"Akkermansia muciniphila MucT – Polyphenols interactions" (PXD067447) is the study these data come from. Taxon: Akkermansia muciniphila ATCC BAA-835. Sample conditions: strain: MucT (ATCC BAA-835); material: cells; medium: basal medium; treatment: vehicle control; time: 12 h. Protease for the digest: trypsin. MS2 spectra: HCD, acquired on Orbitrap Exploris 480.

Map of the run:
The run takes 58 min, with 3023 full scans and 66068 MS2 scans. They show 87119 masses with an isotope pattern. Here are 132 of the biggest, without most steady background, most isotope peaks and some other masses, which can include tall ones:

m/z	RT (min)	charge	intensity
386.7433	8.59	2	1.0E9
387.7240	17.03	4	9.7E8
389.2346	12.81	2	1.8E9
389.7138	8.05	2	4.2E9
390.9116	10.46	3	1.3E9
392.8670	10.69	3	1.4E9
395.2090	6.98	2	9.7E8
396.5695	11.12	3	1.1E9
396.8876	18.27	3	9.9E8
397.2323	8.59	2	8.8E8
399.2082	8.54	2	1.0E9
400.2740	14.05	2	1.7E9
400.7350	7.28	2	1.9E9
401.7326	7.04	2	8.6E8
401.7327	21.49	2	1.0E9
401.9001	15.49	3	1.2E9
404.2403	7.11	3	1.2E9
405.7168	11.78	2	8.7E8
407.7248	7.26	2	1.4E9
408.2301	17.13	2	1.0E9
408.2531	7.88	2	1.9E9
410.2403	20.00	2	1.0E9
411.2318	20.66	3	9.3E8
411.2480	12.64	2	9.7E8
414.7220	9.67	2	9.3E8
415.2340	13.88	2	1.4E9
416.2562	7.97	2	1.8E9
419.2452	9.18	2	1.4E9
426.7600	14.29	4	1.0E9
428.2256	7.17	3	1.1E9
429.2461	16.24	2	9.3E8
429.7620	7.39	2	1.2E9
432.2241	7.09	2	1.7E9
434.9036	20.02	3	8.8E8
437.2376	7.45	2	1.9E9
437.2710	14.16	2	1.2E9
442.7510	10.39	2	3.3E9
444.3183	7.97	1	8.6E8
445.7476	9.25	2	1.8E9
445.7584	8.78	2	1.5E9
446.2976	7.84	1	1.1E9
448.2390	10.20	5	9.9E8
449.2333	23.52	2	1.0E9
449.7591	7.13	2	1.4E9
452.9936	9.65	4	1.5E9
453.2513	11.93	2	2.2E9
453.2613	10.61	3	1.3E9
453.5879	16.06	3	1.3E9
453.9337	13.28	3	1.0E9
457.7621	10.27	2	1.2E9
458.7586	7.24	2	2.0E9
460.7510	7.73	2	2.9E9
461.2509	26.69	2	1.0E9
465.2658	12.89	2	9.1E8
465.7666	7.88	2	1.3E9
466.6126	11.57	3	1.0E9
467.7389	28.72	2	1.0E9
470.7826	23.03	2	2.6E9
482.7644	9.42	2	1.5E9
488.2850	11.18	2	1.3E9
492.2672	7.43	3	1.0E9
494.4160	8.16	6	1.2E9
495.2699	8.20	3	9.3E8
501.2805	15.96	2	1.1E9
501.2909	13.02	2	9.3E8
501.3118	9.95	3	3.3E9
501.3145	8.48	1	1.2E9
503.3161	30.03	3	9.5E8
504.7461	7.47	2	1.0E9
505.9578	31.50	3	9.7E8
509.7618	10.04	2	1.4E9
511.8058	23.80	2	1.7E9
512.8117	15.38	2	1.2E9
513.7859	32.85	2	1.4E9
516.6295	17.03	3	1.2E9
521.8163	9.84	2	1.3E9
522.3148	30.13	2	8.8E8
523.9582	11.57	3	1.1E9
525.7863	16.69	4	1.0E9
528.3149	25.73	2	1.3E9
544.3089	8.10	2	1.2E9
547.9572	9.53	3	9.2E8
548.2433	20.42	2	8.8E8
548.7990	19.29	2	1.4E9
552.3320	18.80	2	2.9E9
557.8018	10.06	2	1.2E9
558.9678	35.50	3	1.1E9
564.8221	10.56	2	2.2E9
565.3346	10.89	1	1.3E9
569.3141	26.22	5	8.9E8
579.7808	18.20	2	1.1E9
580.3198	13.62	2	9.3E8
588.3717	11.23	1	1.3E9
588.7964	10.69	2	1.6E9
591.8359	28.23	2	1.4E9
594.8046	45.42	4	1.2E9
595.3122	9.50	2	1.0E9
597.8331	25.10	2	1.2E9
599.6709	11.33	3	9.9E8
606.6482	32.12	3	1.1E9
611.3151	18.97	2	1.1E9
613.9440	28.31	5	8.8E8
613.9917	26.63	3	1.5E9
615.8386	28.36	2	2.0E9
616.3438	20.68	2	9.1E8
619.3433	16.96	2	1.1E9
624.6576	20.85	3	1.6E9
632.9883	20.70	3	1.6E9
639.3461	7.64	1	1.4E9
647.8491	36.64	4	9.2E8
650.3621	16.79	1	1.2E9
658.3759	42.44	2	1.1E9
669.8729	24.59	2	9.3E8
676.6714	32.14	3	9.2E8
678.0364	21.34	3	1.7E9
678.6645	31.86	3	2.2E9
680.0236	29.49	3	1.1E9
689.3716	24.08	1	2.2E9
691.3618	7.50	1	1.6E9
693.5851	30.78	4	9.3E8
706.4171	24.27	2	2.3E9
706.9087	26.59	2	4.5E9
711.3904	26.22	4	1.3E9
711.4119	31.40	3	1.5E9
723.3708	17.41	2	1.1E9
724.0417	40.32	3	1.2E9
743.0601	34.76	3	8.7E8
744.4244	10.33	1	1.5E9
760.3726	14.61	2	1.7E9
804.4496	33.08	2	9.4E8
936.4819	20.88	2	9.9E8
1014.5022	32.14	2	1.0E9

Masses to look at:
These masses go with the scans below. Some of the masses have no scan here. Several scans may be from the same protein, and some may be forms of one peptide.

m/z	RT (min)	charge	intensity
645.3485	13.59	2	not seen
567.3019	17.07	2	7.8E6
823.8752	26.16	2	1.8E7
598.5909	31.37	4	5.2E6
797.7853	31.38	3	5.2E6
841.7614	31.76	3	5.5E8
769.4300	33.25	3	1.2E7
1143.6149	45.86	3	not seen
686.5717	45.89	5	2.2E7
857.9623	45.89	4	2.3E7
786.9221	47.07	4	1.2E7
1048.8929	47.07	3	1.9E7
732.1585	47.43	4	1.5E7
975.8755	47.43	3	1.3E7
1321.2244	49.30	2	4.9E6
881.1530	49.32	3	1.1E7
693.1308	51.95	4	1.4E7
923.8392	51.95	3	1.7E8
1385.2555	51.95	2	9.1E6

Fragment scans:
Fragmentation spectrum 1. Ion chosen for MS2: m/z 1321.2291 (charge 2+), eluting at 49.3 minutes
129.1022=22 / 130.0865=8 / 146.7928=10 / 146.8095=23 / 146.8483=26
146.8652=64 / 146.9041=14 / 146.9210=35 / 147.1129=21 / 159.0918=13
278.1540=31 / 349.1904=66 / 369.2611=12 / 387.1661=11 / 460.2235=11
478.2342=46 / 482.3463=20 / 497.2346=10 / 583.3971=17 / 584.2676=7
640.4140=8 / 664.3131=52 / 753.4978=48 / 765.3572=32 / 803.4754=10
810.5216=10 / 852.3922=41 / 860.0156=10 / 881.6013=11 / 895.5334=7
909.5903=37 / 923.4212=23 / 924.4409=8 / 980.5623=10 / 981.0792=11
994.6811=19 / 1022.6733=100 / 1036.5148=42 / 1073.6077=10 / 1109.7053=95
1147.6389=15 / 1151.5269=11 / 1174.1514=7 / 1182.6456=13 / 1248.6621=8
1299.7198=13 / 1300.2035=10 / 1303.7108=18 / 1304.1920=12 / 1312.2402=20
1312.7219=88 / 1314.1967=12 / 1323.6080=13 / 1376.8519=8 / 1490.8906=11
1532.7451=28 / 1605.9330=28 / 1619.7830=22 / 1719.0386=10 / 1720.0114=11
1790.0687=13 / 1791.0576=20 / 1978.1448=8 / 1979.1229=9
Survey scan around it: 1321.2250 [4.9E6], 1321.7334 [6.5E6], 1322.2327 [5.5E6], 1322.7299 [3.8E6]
Labelled peaks: y1 +K 147.1129, y2 +M 278.1540, y3 +A 349.1904, y4 +E 478.2342, y5 +W 664.3131, y6 +T 765.3572, y7 +S 852.3922, y8 +A 923.4212, y9 +L 1036.5148, y14 1532.7451, y15 +S 1619.7830, b3 +RIV 369.2611, b4 +I 482.3463, b5 +T 583.3971, b6 +G 640.4140, b7 +I 753.4978, b8 +G 810.5216, b9 +V 909.5903, b10 +I 1022.6733, b11 +S 1109.7053, b14 +PLG 1376.8519, b16 +ND 1605.9330, b16^2+ 803.4754, b17^2+ +L 860.0156, b18 +A 1790.0687, b18^2+ 895.5334, b20 +ST 1978.1448, b23^2+ +WEA 1182.6456, y1-H2O 129.1022, y1-NH3 130.0865, y4-H2O 460.2235, b20-H2O^2+ 980.5623, b21-H2O^2+ 1073.6077, a10 994.6811, prec-NH3^2+ 1312.7219, internal WEA 387.1661, internal PLGND 497.2346, imm. W 159.0918, b18 isotope 1791.0576
Peptide: RIVITGIGVISPLGNDLASTWEAMK
Reliability: very high, 99%
Protein: 3-oxoacyl-[acyl-carrier-protein] synthase 2 (Amuc_1327, B2UKM8)

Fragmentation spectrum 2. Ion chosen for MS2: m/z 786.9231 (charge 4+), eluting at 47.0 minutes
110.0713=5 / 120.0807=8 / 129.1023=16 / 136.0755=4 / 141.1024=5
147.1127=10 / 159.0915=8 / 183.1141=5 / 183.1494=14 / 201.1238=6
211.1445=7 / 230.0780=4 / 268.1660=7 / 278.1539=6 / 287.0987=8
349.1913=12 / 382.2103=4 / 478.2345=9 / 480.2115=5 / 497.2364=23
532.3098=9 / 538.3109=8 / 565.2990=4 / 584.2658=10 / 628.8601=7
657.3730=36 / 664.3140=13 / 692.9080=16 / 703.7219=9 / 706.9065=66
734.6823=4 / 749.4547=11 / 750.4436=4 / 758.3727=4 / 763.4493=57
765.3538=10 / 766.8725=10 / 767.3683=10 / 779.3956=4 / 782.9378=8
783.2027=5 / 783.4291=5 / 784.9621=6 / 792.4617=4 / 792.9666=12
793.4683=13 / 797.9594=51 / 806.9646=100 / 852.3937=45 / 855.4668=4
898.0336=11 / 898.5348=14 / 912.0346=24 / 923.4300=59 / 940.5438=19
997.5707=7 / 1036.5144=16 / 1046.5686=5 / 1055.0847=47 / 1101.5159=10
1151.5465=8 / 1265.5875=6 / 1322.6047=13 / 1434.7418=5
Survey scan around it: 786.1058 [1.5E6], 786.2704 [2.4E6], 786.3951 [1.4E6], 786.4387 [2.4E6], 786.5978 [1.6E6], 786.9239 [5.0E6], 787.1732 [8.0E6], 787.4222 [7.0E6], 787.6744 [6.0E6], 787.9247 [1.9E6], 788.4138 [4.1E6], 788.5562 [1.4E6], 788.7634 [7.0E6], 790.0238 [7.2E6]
Against scan 1, the neutral mass is about 503.22 Da heavier. Recurring here: that scan's y2, y3, y4, y5, y6, y7, y8 and y9. Shifted by that mass, divided by the ion's charge: scan 1's b16^2+ to 1055.0847 (b20^2+ here).
Labelled peaks: y1 +K 147.1127, y2 +M 278.1539, y3 +A 349.1913, y4 +E 478.2345, y5 +W 664.3140, y6 +T 765.3538, y7 +S 852.3937, y8 +A 923.4300, y9 +L 1036.5144, y10 +D 1151.5465, y11 +N 1265.5875, y12 +G 1322.6047, y14^2+ +PL 766.8725, b11^2+ 628.8601, b12^2+ +G 657.3730, b13^2+ +V 706.9065, b14^2+ +I 763.4493, b15^2+ +S 806.9646, b15^3+ 538.3109, b17^2+ +PL 912.0346, b18^2+ +G 940.5438, b19^2+ +N 997.5707, b20^2+ +D 1055.0847, b20^3+ 703.7219, y1-H2O 129.1023, b15-H2O^2+ 797.9594, b20-NH3^2+ 1046.5686, internal IS-H2O 183.1141, internal PL-CO 183.1494, internal IS 201.1238, internal PL 211.1445, internal ND 230.0780, internal PLG 268.1660, internal GND 287.0987, internal PLGN 382.2103, internal PLGND 497.2364, imm. W 159.0915, y14^2+ isotope 767.3683
Peptide: MTDRRIVITGIGVISPLGNDLASTWEAMK
Reliability: very high, 99%
Protein: 3-oxoacyl-[acyl-carrier-protein] synthase 2 (Amuc_1327, B2UKM8)

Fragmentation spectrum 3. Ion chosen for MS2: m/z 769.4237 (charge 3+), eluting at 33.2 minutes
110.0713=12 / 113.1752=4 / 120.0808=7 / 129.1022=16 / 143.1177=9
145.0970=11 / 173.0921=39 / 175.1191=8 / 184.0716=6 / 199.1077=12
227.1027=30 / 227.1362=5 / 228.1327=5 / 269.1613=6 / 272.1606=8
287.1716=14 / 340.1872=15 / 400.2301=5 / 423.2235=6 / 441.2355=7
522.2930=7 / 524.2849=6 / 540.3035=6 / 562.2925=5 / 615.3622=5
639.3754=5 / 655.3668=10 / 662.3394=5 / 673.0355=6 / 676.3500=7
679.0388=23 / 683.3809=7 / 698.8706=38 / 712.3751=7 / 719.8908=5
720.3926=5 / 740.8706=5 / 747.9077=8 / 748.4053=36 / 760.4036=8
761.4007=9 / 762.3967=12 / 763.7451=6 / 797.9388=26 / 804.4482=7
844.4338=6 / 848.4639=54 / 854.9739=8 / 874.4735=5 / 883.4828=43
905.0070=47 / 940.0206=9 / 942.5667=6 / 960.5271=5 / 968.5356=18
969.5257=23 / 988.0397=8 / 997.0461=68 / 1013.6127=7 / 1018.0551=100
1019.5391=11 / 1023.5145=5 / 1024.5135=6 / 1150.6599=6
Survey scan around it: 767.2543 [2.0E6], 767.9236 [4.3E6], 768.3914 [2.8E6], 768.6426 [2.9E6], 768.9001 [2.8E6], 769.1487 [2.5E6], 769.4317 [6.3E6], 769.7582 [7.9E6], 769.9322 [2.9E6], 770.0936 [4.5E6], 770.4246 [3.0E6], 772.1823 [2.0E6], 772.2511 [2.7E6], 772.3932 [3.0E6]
Labelled peaks: y1 +R 175.1191, y12^2+ 698.8706, y13^2+ +V 748.4053, y14^2+ +V 797.9388, y15^2+ +T 848.4639, y16^2+ +L 905.0070, y17^2+ +E 969.5257, y18^2+ +P 1018.0551, y18^3+ 679.0388, b2 +TA 173.0921, b3 +V 272.1606, y17-H2O^2+ 960.5271, a2 145.0970, prec-NH3^3+ 763.7451, internal PE-CO 199.1077, internal PE 227.1027, internal PEL 340.1872, internal PELT 441.2355, internal PELTV 540.3035, internal PELTVV 639.3754
Peptide: TAVPELTVVPVEETRPGWVAR
Reliability: high, 90%
Protein: Nucleoside-diphosphate sugar epimerase (Amuc_0441, B2UNG7)

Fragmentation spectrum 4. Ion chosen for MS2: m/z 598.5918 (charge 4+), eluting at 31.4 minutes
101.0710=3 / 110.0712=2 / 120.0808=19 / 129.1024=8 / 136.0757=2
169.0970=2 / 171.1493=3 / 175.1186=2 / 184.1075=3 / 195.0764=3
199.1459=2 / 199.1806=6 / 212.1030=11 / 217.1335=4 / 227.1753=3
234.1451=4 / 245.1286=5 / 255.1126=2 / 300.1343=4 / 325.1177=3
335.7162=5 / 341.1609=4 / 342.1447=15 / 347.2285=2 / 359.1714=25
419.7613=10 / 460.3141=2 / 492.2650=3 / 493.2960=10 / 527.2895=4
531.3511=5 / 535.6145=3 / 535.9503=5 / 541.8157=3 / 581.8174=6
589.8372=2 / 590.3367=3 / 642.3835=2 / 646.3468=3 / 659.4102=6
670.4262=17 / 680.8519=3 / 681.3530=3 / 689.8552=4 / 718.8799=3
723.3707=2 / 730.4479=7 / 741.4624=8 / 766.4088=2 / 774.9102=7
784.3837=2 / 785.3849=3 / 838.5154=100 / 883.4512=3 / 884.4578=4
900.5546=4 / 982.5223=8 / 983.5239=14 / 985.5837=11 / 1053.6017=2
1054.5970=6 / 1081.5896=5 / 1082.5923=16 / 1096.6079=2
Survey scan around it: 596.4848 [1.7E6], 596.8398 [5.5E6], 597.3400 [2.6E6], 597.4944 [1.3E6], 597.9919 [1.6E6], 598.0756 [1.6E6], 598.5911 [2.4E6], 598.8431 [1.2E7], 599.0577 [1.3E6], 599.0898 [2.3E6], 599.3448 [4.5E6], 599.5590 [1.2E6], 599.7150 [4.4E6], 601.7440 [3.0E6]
Labelled peaks: y2 +SK 234.1451, y3 +I 347.2285, y4 +L 460.3141, y5 +A 531.3511, y6 +Q 659.4102, y7 +A 730.4479, y9 +GL 900.5546, b2 +IL 227.1753, b12^2+ 646.3468, b13^2+ +S 689.8552, b15^2+ +LG 774.9102, y1-H2O 129.1024, y6-NH3 642.3835, b13-H2O^2+ 680.8519, b13-NH3^2+ 681.3530, a2 199.1806, imm. Q 101.0710, imm. H 110.0712
Peptide: ILSDGKQGHLNQSLGLAQALISK
Reliability: high, 90%
Protein: Nucleoside-diphosphate sugar epimerase (Amuc_0441, B2UNG7)
Likely co-fragmented peptide: NPFPAPVLSVR/2 at m/z 598.85, with y1 175.1186, b2 212.1030, b3 359.1714, y6 670.4262, y7 741.4624, y8 838.5154, y9 985.5837

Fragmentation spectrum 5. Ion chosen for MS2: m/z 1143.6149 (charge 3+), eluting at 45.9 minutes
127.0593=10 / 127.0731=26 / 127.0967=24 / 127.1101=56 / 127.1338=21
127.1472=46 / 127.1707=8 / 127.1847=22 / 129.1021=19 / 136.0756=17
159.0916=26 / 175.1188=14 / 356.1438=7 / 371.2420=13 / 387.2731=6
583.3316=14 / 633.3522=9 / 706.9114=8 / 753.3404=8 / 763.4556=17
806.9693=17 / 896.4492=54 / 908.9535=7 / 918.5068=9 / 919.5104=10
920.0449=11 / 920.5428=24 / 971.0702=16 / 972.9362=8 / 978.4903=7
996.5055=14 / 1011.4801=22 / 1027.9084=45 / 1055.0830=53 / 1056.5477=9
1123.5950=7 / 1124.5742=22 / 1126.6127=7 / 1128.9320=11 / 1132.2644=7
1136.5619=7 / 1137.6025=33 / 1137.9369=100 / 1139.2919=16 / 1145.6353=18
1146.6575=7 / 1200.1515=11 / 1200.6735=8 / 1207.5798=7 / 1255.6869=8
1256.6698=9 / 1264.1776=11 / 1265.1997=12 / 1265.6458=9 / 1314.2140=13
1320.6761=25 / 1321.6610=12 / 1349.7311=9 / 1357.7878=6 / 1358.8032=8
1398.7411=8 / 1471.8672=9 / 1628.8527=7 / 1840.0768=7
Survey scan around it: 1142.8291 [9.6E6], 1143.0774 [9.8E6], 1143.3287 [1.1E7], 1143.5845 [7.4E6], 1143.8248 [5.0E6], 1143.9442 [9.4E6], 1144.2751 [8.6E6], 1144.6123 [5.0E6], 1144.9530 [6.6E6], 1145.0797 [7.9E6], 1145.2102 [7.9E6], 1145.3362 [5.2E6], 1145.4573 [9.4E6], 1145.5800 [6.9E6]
Against scan 2, the neutral mass is about 284.16 Da heavier. The peaks in common include scan 2's b13^2+, b14^2+, b15^2+ and b20^2+. Shifted by that mass, divided by the ion's charge: scan 2's y3 to 633.3522 (y6 here), y7 to 1136.5619 (y10 here), y8 to 1207.5798 (y11 here), y9 to 1320.6761 (y12 here), y14^2+ to 908.9535 (y17^2+ here).
Labelled peaks: y1 +R 175.1188, y6 633.3522, y10 1136.5619, y11 +A 1207.5798, y12 +L 1320.6761, y17^2+ 908.9535, y29^3+ 1027.9084, b13^2+ 706.9114, b14^2+ +I 763.4556, b15^2+ +S 806.9693, b20^2+ 1055.0830, b26^2+ 1398.7411, b10-NH3 1126.6127, prec-H2O^3+ 1137.6025, prec-NH3^3+ 1137.9369, imm. W 159.0916
Peptide: MTDRRIVITGIGVISPLGNDLASTWEAMKAGR
Reliability: high, 90%
Protein: 3-oxoacyl-[acyl-carrier-protein] synthase 2 (Amuc_1327, B2UKM8)

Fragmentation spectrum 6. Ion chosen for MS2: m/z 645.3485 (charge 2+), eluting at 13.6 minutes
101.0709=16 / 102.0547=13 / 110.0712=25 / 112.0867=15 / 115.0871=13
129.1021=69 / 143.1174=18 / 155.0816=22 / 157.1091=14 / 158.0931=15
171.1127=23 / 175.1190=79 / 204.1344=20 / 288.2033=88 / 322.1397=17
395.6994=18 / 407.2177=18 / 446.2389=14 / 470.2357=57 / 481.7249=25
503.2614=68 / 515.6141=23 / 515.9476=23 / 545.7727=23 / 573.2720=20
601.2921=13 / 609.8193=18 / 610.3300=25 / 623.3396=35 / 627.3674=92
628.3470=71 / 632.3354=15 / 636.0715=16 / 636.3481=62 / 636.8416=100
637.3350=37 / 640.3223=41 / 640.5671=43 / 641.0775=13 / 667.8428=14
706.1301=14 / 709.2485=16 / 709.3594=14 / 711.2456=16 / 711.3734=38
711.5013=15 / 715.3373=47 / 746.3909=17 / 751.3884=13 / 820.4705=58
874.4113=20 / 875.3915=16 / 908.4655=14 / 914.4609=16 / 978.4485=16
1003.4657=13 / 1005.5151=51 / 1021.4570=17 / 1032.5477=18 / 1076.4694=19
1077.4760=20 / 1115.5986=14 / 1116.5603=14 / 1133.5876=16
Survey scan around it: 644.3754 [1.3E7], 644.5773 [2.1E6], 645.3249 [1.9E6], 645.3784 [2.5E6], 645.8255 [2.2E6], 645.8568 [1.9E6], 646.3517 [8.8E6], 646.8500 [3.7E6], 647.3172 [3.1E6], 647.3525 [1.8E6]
Labelled peaks: y1 +R 175.1190, y2 +I 288.2033, y7 820.4705, y9 +PD 1032.5477, y10 +T 1133.5876, b4 470.2357, b8 874.4113, b10 +KI 1115.5986, y1-H2O 157.1091, y1-NH3 158.0931, y10-NH3 1116.5603, prec-H2O^2+ 636.3481, prec-NH3^2+ 636.8416, imm. E 102.0547, imm. R-NH3 112.0867
Peptide: RTPDGFAEKIR
Reliability: high, 90%
Protein: Nucleoside-diphosphate sugar epimerase (Amuc_0441, B2UNG7)

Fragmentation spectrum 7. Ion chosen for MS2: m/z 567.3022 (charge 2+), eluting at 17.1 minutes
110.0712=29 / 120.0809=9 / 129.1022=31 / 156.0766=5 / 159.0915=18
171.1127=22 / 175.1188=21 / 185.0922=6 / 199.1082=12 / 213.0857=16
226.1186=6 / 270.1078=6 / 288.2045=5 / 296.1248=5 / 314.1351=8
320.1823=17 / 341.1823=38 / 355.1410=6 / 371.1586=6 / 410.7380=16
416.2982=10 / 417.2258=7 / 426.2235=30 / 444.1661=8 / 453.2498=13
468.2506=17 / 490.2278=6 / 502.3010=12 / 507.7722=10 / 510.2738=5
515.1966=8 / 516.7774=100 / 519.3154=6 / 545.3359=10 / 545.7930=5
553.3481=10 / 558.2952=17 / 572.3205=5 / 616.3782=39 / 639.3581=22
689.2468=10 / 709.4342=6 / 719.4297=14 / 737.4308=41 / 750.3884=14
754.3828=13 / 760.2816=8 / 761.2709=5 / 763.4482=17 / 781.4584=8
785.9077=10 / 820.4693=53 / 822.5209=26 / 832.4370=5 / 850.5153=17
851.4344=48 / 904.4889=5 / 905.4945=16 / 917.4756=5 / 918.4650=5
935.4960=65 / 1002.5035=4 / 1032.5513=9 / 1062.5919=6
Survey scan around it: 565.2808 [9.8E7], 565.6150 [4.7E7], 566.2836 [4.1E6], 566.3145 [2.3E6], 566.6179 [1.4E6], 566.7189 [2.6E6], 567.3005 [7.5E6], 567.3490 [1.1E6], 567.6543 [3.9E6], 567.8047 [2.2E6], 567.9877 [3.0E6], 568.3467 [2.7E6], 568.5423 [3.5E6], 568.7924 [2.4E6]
Relative to scan 6, this peptide measures about 156.09 Da lighter. Shared peaks include scan 6's y1, y2, y7 and y9. Moved by the same mass: that scan's b4 to 314.1351 (b3 here).
Labelled peaks: y1 +R 175.1188, y2 +I 288.2045, y3 +K 416.2982, y4 +E 545.3359, y5 +A 616.3782, y6 +F 763.4482, y7 +G 820.4693, y7^2+ 410.7380, y8 +D 935.4960, y8^2+ 468.2506, y9 +P 1032.5513, y9^2+ 516.7774, b2 +TP 199.1082, b3 +D 314.1351, b4 +G 371.1586, y8-NH3 918.4650, y9-H2O^2+ 507.7722, b3-H2O 296.1248, a2 171.1127, prec-H2O^2+ 558.2952, internal PD-CO 185.0922, internal PD 213.0857, internal PDG 270.1078, imm. F 120.0809
Peptide: TPDGFAEKIR
Reliability: very high, 99%
Protein: Nucleoside-diphosphate sugar epimerase (Amuc_0441, B2UNG7)
Likely co-fragmented peptide: VVRPTPSIPDHEVVR/3 at m/z 567.65, with y4 502.3010, b5 553.3481, y5 639.3581, b7 737.4308, y6 754.3828, b8 850.5153, y7 851.4344, b10 1062.5919

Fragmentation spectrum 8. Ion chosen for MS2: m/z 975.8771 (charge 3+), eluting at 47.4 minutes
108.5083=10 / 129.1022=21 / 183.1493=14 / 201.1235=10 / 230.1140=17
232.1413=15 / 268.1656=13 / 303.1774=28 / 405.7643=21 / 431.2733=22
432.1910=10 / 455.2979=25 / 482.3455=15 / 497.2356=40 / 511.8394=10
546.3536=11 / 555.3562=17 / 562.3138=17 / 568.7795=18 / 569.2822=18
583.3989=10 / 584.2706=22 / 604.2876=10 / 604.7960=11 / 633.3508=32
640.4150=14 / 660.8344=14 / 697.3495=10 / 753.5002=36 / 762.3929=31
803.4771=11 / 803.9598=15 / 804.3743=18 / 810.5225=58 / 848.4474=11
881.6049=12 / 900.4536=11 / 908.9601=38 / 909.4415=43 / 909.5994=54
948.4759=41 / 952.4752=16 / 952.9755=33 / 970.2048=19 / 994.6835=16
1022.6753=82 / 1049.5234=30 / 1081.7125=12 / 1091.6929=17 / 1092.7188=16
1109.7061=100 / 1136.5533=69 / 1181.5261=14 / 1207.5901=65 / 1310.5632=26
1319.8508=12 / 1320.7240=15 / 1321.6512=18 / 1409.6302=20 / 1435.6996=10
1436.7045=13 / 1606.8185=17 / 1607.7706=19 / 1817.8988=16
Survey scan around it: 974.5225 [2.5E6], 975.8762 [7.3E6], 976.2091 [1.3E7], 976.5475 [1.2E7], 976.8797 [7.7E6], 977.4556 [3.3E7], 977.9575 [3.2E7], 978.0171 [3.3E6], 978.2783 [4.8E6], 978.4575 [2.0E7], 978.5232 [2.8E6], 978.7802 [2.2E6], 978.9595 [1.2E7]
Compared with scan 1, this peptide measures about 284.17 Da heavier. The peaks in common include scan 1's b5, b6, b7, b8, b9, b10, b11 and b16^2+. Shifted by that mass: that scan's y1 to 431.2733 (y4 here), y2 to 562.3138 (y5 here), y3 to 633.3508 (y6 here), y4 to 762.3929 (y7 here), y5 to 948.4759 (y8 here).
Labelled peaks: y2 +GR 232.1413, y3 +A 303.1774, y4 +K 431.2733, y5 +M 562.3138, y6 +A 633.3508, y7 +E 762.3929, y8 +W 948.4759, y9 +T 1049.5234, y10 +S 1136.5533, y10^2+ 568.7795, y11 +A 1207.5901, y12^2+ +L 660.8344, y13 +D 1435.6996, y17^2+ 908.9601, y18^2+ +S 952.4752, b4 482.3455, b5 +T 583.3989, b6 +G 640.4150, b7 +I 753.5002, b8 +G 810.5225, b8^2+ 405.7643, b9 +V 909.5994, b9^2+ 455.2979, b10 +I 1022.6753, b10^2+ 511.8394, b11 +S 1109.7061, b11^2+ 555.3562, b13 +PL 1319.8508, b16^2+ +GND 803.4771, b11-H2O 1091.6929, b11-H2O^2+ 546.3536, a10 994.6835, a11 1081.7125, prec-NH3^3+ 970.2048, internal IS 201.1235, internal PLG 268.1656, internal PLGND 497.2356, y10^2+ isotope 569.2822, y18^2+ isotope 952.9755, y13 isotope 1436.7045
Peptide: RIVITGIGVISPLGNDLASTWEAMKAGR
Reliability: very high, 99%
Protein: 3-oxoacyl-[acyl-carrier-protein] synthase 2 (Amuc_1327, B2UKM8)

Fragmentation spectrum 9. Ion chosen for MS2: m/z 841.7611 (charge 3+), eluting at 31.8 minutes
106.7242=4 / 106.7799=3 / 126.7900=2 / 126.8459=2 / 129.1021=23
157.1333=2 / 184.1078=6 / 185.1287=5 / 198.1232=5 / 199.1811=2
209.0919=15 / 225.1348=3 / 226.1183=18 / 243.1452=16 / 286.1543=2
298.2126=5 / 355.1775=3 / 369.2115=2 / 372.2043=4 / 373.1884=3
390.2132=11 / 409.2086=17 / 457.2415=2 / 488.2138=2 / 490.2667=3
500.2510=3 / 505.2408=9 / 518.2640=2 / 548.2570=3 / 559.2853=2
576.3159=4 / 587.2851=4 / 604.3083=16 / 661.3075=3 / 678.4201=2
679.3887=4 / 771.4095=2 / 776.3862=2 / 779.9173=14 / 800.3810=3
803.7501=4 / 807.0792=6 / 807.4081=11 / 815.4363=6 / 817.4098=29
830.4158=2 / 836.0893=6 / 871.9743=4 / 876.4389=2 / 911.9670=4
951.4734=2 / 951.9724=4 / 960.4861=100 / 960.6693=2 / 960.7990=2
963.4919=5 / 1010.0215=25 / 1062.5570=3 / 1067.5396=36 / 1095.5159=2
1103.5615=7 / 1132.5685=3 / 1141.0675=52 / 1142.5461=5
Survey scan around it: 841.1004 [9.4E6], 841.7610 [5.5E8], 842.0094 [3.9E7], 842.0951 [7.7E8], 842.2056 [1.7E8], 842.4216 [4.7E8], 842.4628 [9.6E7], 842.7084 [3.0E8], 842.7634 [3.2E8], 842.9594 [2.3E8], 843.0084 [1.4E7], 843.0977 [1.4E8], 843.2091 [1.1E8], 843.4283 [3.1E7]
Labelled peaks: -
Peptide: none found

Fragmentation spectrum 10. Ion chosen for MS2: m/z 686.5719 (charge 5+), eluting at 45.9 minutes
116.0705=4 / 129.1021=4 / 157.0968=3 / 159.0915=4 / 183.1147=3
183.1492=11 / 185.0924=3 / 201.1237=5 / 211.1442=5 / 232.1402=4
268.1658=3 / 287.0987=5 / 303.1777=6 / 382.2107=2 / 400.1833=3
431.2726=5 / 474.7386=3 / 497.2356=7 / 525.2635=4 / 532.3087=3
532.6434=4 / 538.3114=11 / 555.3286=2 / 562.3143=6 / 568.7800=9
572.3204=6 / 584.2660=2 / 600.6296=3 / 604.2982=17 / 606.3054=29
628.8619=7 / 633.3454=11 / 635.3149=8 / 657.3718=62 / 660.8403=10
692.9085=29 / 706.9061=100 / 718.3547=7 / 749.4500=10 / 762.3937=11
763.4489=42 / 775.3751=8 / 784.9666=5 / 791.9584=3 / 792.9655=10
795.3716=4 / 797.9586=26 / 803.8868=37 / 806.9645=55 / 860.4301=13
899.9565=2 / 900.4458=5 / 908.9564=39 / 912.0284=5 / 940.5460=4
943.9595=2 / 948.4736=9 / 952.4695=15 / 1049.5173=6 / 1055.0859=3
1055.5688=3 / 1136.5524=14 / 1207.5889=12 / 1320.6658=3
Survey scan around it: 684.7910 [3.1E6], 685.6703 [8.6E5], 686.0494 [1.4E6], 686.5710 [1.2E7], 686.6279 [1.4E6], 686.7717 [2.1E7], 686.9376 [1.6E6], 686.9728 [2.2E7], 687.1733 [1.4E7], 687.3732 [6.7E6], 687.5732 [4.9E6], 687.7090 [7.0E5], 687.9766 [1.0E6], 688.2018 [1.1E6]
The same neutral mass as scan 5, at another charge and at about the same time. Shared peaks include scan 5's b14^2+, b15^2+, b20^2+, y6, y10, y11, y12 and y17^2+.
Labelled peaks: y2 +GR 232.1402, y3 +A 303.1777, y4 +K 431.2726, y5 +M 562.3143, y6 +A 633.3454, y7 +E 762.3937, y8 +W 948.4736, y8^2+ 474.7386, y9 +T 1049.5173, y9^2+ 525.2635, y10 +S 1136.5524, y10^2+ 568.7800, y11 +A 1207.5889, y11^2+ 604.2982, y12 +L 1320.6658, y12^2+ 660.8403, y13^2+ +D 718.3547, y14^2+ +N 775.3751, y15^2+ +G 803.8868, y16^2+ +L 860.4301, y17^2+ +P 908.9564, y17^3+ 606.3054, y18^2+ +S 952.4695, y18^3+ 635.3149, b10^2+ 572.3204, b11^2+ +I 628.8619, b12^2+ +G 657.3718, b13^2+ +V 706.9061, b14^2+ +I 763.4489, b15^2+ +S 806.9645, b15^3+ 538.3114, b17^2+ +PL 912.0284, b18^2+ +G 940.5460, b20^2+ +ND 1055.0859, y15-NH3^2+ 795.3716, y17-H2O^2+ 899.9565, y17-NH3^2+ 900.4458, y18-NH3^2+ 943.9595, b15-H2O^2+ 797.9586, internal GV-CO 129.1021, internal GV 157.0968, internal IS-H2O 183.1147, internal PL-CO 183.1492, internal SP 185.0924, internal IS 201.1237, internal PL 211.1442, internal PLG 268.1658, internal GND 287.0987, internal PLGN 382.2107, internal LGND 400.1833, internal PLGND 497.2356, imm. W 159.0915
Peptide: MTDRRIVITGIGVISPLGNDLASTWEAMKAGR
Reliability: very high, 99%
Protein: 3-oxoacyl-[acyl-carrier-protein] synthase 2 (Amuc_1327, B2UKM8)

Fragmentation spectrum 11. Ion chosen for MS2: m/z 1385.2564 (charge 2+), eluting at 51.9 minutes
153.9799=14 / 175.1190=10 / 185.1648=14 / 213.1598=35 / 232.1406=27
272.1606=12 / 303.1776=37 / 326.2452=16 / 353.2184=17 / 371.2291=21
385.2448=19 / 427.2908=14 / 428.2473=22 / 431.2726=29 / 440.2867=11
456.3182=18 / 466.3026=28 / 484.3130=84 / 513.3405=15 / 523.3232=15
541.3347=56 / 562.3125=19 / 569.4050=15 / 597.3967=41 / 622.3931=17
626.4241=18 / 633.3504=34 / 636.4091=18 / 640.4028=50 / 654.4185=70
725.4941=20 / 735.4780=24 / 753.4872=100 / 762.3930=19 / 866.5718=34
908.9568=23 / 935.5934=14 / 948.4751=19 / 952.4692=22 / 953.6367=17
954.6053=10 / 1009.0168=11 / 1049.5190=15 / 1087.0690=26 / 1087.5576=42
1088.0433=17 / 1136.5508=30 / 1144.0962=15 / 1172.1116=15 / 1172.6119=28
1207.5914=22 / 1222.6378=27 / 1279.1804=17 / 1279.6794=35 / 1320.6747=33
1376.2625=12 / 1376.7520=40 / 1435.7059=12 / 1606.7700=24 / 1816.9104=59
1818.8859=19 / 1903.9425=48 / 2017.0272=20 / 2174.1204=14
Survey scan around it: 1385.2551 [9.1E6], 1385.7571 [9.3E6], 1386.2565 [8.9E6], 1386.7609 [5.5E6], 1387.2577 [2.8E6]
Relative to scan 8, the neutral mass is about 156.11 Da lighter. Shared peaks include that scan's y7, y8, y9, y10, y11, y13, y17^2+ and y18^2+. Shifted by that mass: that scan's b5 to 427.2908 (b4 here), b6 to 484.3130 (b5 here), b7 to 597.3967 (b6 here), b8 to 654.4185 (b7 here), b9 to 753.4872 (b8 here).
Labelled peaks: y1 +R 175.1190, y2 +G 232.1406, y3 +A 303.1776, y4 +K 431.2726, y5 +M 562.3125, y6 +A 633.3504, y7 +E 762.3930, y8 +W 948.4751, y9 +T 1049.5190, y10 +S 1136.5508, y11 +A 1207.5914, y12 +L 1320.6747, y13 +D 1435.7059, y15 +GN 1606.7700, y17 +PL 1816.9104, y17^2+ 908.9568, y18 +S 1903.9425, y18^2+ 952.4692, y19 +I 2017.0272, y19^2+ 1009.0168, y21^2+ +GV 1087.0690, y23^2+ +GI 1172.1116, y24^2+ +T 1222.6378, y25^2+ +I 1279.1804, b2 +IV 213.1598, b3 +I 326.2452, b4 +T 427.2908, b5 +G 484.3130, b6 +I 597.3967, b7 +G 654.4185, b8 +V 753.4872, b9 +I 866.5718, b5-H2O 466.3026, b7-H2O 636.4091, b8-H2O 735.4780, b10-H2O 935.5934, a2 185.1648, a5 456.3182, a6 569.4050, a7 626.4241, a8 725.4941, prec-H2O^2+ 1376.2625, prec-NH3^2+ 1376.7520, internal ITG 272.1606, internal VITG 371.2291, internal ITGI 385.2448, y23^2+ isotope 1172.6119, y25^2+ isotope 1279.6794
Peptide: IVITGIGVISPLGNDLASTWEAMKAGR
Reliability: very high, 99%
Protein: 3-oxoacyl-[acyl-carrier-protein] synthase 2 (Amuc_1327, B2UKM8)

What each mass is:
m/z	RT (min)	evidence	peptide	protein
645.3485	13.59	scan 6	RTPDGFAEKIR	Nucleoside-diphosphate sugar epimerase (B2UNG7)
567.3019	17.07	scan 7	TPDGFAEKIR	Nucleoside-diphosphate sugar epimerase (B2UNG7)
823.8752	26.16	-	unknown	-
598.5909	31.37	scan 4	ILSDGKQGHLNQSLGLAQALISK	Nucleoside-diphosphate sugar epimerase (B2UNG7)
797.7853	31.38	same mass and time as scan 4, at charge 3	ILSDGKQGHLNQSLGLAQALISK	Nucleoside-diphosphate sugar epimerase (B2UNG7)
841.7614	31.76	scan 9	unknown	-
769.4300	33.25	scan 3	TAVPELTVVPVEETRPGWVAR	Nucleoside-diphosphate sugar epimerase (B2UNG7)
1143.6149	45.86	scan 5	MTDRRIVITGIGVISPLGNDLASTWEAMKAGR	3-oxoacyl-[acyl-carrier-protein] synthase 2 (B2UKM8)
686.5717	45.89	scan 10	MTDRRIVITGIGVISPLGNDLASTWEAMKAGR	3-oxoacyl-[acyl-carrier-protein] synthase 2 (B2UKM8)
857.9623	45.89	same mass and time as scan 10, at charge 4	MTDRRIVITGIGVISPLGNDLASTWEAMKAGR	3-oxoacyl-[acyl-carrier-protein] synthase 2 (B2UKM8)
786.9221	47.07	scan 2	MTDRRIVITGIGVISPLGNDLASTWEAMK	3-oxoacyl-[acyl-carrier-protein] synthase 2 (B2UKM8)
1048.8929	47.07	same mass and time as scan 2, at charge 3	MTDRRIVITGIGVISPLGNDLASTWEAMK	3-oxoacyl-[acyl-carrier-protein] synthase 2 (B2UKM8)
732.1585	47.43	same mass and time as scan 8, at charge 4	RIVITGIGVISPLGNDLASTWEAMKAGR	3-oxoacyl-[acyl-carrier-protein] synthase 2 (B2UKM8)
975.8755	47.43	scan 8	RIVITGIGVISPLGNDLASTWEAMKAGR	3-oxoacyl-[acyl-carrier-protein] synthase 2 (B2UKM8)
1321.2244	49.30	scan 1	RIVITGIGVISPLGNDLASTWEAMK	3-oxoacyl-[acyl-carrier-protein] synthase 2 (B2UKM8)
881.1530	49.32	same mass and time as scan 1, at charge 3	RIVITGIGVISPLGNDLASTWEAMK	3-oxoacyl-[acyl-carrier-protein] synthase 2 (B2UKM8)
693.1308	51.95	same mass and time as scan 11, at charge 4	IVITGIGVISPLGNDLASTWEAMKAGR	3-oxoacyl-[acyl-carrier-protein] synthase 2 (B2UKM8)
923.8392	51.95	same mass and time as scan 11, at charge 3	IVITGIGVISPLGNDLASTWEAMKAGR	3-oxoacyl-[acyl-carrier-protein] synthase 2 (B2UKM8)
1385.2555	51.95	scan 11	IVITGIGVISPLGNDLASTWEAMKAGR	3-oxoacyl-[acyl-carrier-protein] synthase 2 (B2UKM8)

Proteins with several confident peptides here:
- Scans 1, 2, 5, 8, 10 and 11: 5 peptides of 3-oxoacyl-[acyl-carrier-protein] synthase 2 (Amuc_1327, B2UKM8). These scans cover residues 1-32 of its 415 residues.
- Scans 3, 4, 6 and 7: 4 peptides of Nucleoside-diphosphate sugar epimerase (Amuc_0441, B2UNG7). These scans cover residues 5-27 and 178-209 of its 307 residues.